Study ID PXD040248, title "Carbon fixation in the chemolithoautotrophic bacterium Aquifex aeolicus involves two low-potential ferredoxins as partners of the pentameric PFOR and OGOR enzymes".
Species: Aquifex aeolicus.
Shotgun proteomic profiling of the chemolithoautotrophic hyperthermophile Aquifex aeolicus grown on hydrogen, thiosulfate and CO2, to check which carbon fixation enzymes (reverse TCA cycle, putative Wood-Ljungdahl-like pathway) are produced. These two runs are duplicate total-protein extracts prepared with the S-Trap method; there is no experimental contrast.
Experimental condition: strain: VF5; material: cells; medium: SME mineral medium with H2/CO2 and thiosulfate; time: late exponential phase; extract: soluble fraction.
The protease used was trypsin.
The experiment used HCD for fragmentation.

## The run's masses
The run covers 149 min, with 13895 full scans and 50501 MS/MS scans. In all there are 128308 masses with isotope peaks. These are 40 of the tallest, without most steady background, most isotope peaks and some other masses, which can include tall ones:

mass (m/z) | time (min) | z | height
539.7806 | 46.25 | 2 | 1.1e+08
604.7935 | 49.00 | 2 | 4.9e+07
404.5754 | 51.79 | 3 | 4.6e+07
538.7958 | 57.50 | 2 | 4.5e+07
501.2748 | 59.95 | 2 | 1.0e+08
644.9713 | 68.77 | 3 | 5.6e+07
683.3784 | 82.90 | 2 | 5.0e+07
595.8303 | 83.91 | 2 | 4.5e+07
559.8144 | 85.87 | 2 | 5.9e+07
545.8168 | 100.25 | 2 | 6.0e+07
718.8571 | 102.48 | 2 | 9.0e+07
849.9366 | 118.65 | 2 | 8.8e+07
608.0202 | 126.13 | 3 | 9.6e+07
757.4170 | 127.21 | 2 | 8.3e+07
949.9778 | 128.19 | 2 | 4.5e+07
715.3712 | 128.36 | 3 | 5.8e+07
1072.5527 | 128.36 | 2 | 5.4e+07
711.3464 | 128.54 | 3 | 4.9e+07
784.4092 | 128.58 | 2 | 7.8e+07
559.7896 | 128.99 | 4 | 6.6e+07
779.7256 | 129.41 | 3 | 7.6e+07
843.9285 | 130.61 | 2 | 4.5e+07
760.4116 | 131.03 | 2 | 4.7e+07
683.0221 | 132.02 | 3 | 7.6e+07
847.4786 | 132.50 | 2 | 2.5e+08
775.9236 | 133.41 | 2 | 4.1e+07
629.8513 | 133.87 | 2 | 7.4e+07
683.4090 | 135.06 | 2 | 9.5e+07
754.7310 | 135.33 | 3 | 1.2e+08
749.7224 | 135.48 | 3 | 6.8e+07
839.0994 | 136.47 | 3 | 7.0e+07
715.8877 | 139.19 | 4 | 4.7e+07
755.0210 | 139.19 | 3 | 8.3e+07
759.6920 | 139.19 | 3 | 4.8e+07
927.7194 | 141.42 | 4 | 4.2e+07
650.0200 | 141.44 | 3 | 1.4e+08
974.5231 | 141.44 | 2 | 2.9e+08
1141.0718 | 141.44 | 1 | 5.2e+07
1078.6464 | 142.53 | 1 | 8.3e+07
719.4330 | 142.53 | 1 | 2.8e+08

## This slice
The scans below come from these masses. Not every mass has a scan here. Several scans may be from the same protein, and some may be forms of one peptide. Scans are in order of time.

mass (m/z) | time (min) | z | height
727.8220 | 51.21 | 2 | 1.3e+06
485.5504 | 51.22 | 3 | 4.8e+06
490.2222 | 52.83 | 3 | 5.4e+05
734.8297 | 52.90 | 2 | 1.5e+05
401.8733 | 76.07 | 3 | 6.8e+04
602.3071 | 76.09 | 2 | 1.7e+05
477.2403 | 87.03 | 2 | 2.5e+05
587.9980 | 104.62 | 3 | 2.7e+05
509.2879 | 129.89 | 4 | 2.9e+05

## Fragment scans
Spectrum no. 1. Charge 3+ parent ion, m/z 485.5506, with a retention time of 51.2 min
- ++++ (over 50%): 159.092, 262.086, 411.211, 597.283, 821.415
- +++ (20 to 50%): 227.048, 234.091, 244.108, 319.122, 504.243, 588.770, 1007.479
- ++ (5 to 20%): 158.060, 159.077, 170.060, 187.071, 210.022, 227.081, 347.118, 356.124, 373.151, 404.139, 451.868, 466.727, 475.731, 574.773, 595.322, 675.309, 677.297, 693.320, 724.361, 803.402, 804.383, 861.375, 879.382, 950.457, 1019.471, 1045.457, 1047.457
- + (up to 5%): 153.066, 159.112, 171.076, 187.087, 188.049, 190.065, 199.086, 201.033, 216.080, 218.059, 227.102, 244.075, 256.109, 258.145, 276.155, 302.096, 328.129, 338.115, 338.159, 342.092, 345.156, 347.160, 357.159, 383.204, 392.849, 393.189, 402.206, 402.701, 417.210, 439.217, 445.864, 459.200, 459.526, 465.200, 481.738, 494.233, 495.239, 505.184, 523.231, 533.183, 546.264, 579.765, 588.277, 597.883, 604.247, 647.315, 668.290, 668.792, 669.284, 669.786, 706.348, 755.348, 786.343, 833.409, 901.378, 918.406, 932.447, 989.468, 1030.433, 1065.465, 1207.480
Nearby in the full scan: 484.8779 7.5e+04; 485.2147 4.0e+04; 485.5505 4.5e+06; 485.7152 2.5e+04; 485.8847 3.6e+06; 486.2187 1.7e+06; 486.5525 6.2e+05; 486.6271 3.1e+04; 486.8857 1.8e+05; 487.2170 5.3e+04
Match: TC[+57.0215]WGEPERYEK (near certain, 99%)
Identified fragments:
  159.077 internal GE-CO
  159.092 imm W
  187.071 internal GE
  227.102 internal EP
  234.091 a2
  244.075 b2-H2O
  244.108 internal WG
  258.145 y2-H2O
  262.086 b2
  276.155 y2
  319.122 internal C[+57.0215]W-CO
  347.118 internal C[+57.0215]W
  373.151 internal WGE
  383.204 internal PER
  402.206 y6-H2O²⁺
  402.701 y6-NH3²⁺
  404.139 internal C[+57.0215]WG
  411.211 y6²⁺
  439.217 y3
  451.868 y10³⁺
  466.727 y7-H2O²⁺
  475.731 y7²⁺
  495.239 y8-H2O²⁺
  504.243 y8²⁺
  505.184 b4
  533.183 internal C[+57.0215]WGE
  546.264 internal PERY
  588.277 y9-H2O²⁺
  588.770 y9-NH3²⁺
  595.322 y4
  597.283 y9²⁺
  668.290 y10-H2O²⁺
  668.792 y10-NH3²⁺
  675.309 internal PERYE
  677.297 y10²⁺
  706.348 y5-H2O
  724.361 y5
  803.402 y6-H2O
  804.383 y6-NH3
  821.415 y6
  932.447 y7-H2O
  950.457 y7
  989.468 y8-H2O
  1007.479 y8

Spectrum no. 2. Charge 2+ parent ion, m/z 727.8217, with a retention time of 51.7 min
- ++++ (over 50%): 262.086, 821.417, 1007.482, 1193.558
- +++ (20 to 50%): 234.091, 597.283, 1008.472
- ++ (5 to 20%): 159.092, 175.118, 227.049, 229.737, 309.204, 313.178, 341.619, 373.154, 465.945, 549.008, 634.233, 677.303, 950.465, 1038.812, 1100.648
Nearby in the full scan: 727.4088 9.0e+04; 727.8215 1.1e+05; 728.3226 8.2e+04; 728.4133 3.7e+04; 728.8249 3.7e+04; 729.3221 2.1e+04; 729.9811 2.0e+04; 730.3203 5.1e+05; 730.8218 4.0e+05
Same neutral mass as scan 1, in a different charge state and at about the same time. Shared peaks include scan 1's b2, y6, y7, y8, y9²⁺ and y10²⁺.
Match: TC[+57.0215]WGEPERYEK (near certain, 99%)
Identified fragments:
  159.092 imm W
  234.091 a2
  262.086 b2
  373.154 internal WGE
  597.283 y9²⁺
  634.233 b5
  677.303 y10²⁺
  821.417 y6
  950.465 y7
  1007.482 y8
  1193.558 y9

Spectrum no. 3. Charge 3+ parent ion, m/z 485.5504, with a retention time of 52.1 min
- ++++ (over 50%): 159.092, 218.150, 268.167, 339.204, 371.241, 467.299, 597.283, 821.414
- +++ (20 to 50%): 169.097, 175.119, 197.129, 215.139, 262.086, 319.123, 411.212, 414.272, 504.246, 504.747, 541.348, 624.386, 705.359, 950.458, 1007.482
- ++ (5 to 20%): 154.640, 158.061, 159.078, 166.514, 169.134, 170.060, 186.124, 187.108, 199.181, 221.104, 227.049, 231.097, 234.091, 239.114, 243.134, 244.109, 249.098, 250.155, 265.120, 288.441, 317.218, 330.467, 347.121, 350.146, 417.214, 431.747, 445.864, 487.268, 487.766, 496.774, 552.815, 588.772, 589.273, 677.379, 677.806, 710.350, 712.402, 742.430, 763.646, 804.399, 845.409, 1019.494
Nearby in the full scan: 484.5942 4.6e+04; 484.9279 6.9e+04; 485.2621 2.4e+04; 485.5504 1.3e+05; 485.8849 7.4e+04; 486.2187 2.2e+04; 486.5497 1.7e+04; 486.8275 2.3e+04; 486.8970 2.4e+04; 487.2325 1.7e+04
Same neutral mass as scan 2, at another charge and at about the same time. The peaks in common include that scan's b2, y6, y7, y8 and y9²⁺.
Match: TC[+57.0215]WGEPERYEK (very likely, 90%)
Identified fragments:
  159.092 imm W
  234.091 a2
  262.086 b2
  411.212 y6²⁺
  504.246 y8²⁺
  588.772 y9-NH3²⁺
  589.273 y9-NH3²⁺ iso1
  597.283 y9²⁺
  821.414 y6
  950.458 y7
  1007.482 y8

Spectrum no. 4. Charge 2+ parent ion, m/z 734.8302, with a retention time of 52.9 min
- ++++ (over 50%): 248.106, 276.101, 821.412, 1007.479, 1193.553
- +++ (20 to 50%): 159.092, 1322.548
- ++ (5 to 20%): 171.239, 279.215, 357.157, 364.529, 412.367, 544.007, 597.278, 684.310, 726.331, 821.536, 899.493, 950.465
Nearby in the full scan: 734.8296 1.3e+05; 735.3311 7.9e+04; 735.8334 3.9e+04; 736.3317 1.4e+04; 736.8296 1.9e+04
Relative to scan 1, the neutral mass is about 14.02 Da heavier. Recurring here: scan 1's y6, y7, y8 and y9²⁺. Shifted by that mass, divided by the ion's charge: scan 1's b2 to 276.101, y10²⁺ to 684.310.
Match: TC[+71.0371]WGEPERYEK (very likely, 90%)
Identified fragments:
  159.092 imm W
  248.106 a2
  276.101 b2
  597.278 y9²⁺
  684.310 y10²⁺
  726.331 precursor-NH3²⁺
  821.412 y6
  950.465 y7
  1007.479 y8
  1193.553 y9
  1322.548 b10

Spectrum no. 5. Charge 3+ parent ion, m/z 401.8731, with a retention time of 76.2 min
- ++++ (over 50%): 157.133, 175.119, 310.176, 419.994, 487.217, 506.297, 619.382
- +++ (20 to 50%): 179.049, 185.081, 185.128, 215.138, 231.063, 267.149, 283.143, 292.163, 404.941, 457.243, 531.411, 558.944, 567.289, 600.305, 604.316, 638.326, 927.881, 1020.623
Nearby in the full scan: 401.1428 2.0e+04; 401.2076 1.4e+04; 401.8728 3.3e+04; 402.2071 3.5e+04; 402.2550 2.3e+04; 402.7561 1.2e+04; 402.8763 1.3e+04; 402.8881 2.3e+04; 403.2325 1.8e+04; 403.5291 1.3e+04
Match: KNEDIFFYK (very likely, 90%)
Identified fragments:
  310.176 y2
  457.243 y3
  487.217 b4
  600.305 b5
  604.316 y4

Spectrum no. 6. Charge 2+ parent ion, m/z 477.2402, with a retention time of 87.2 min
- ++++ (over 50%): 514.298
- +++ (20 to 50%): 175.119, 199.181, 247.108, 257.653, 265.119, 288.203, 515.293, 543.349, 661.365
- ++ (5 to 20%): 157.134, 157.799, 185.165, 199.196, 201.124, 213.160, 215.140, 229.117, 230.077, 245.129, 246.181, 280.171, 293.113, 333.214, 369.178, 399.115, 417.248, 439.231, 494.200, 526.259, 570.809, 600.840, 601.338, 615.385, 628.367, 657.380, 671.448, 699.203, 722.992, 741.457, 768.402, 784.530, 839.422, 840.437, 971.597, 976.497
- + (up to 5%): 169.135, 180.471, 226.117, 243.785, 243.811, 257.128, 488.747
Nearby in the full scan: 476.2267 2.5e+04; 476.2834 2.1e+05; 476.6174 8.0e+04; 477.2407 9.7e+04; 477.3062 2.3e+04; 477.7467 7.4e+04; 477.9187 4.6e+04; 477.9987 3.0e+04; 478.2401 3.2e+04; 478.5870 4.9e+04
Match: EYFPELR (near certain, 99%)
Identified fragments:
  175.119 y1
  257.653 y4²⁺
  265.119 a2
  288.203 y2
  293.113 b2
  417.248 y3
  514.298 y4
  661.365 y5
Probable second peptide in the scan: LLDNGELKPLSVK, charge 3, m/z 475.95; its peaks: y2 246.181, y3 333.214, y5 543.349, y6 671.448, y7 784.530

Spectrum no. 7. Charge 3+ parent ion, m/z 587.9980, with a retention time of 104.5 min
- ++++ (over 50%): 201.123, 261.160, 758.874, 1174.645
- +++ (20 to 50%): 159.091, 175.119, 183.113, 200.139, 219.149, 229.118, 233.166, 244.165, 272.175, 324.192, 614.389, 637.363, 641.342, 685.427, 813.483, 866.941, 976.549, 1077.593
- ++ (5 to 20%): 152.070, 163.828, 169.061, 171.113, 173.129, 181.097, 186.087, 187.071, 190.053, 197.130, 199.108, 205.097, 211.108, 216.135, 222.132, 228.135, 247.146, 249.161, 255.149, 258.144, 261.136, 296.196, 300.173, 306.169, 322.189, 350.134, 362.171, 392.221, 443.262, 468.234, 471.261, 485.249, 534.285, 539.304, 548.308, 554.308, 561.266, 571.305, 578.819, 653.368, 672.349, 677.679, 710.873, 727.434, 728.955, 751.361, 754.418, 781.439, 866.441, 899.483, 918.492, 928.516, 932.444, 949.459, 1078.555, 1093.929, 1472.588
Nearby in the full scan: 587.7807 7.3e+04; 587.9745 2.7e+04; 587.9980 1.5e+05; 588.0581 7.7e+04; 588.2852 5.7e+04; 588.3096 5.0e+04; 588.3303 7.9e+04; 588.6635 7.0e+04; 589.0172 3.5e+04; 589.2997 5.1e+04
Match: EVIFVPTYQAPLKEK (near certain, 99%)
Identified fragments:
  201.123 a2
  211.108 b2-H2O
  229.118 b2
  258.144 y2-H2O
  324.192 b3-H2O
  362.171 internal PTY
  471.261 b4-H2O
  539.304 y9²⁺
  561.266 internal PTYQA
  578.819 y10-H2O²⁺
  614.389 y5
  637.363 y11²⁺
  685.427 y6
  813.483 y7
  976.549 y8
  1077.593 y9
  1174.645 y10

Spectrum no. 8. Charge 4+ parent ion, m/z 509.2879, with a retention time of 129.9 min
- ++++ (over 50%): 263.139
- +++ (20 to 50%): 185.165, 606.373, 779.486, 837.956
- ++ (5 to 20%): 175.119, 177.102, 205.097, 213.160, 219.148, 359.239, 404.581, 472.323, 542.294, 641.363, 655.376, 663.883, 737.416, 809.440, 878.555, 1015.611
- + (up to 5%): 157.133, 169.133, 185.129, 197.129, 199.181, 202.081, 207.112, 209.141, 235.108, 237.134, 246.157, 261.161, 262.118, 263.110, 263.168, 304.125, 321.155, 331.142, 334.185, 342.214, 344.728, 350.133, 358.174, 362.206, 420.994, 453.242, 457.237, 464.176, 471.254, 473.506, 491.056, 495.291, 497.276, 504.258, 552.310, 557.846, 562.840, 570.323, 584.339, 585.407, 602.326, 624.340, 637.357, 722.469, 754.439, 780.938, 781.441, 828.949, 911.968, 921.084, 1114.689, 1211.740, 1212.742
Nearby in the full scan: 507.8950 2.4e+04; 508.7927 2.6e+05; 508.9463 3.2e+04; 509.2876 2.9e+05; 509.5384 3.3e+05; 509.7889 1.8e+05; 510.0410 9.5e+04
Match: IVFGGSFDPVHVGHIILAR (near certain, 99%)
Identified fragments:
  157.133 internal LA-CO
  169.133 internal PV-CO
  175.119 y1
  177.102 internal FG-CO
  185.129 internal LA
  185.165 a2
  197.129 internal PV
  202.081 internal GGS
  205.097 internal FG
  207.112 internal SF-CO
  209.141 internal VH-CO
  213.160 b2
  235.108 internal SF
  237.134 internal VH
  246.157 y2
  262.118 internal FGG
  334.185 internal PVH
  342.214 b3-H2O
  350.133 internal SFD
  359.239 y3
  404.581 y11³⁺
  472.323 y4
  557.846 y10²⁺
  585.407 y5
  606.373 y11²⁺
  655.376 y12-NH3²⁺
  663.883 y12²⁺
  722.469 y6
  737.416 y13²⁺
  779.486 y7
  780.938 y14²⁺
  781.441 y14²⁺ iso1
  809.440 y15²⁺
  828.949 y16-H2O²⁺
  837.956 y16²⁺
  878.555 y8
  1015.611 y9
  1114.689 y10
  1211.740 y11
  1212.742 y11 iso1

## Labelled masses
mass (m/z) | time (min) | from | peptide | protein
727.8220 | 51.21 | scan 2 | TC[+57.0215]WGEPERYEK | acs
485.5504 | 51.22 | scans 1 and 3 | TC[+57.0215]WGEPERYEK | acs
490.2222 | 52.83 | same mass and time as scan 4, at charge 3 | TC[+71.0371]WGEPERYEK | acs
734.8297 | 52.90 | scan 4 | TC[+71.0371]WGEPERYEK | acs
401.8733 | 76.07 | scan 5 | KNEDIFFYK | nadD
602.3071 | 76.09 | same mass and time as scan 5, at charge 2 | KNEDIFFYK | nadD
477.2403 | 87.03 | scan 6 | EYFPELR | nadD
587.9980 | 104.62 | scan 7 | EVIFVPTYQAPLKEK | nadD
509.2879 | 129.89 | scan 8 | IVFGGSFDPVHVGHIILAR | nadD

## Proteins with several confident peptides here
- Scans 5, 6, 7 and 8: 4 peptides of Probable nicotinate-nucleotide adenylyltransferase (nadD, O66452). These scans cover residues 3-21, 31-45 and 143-158 of its 168 residues.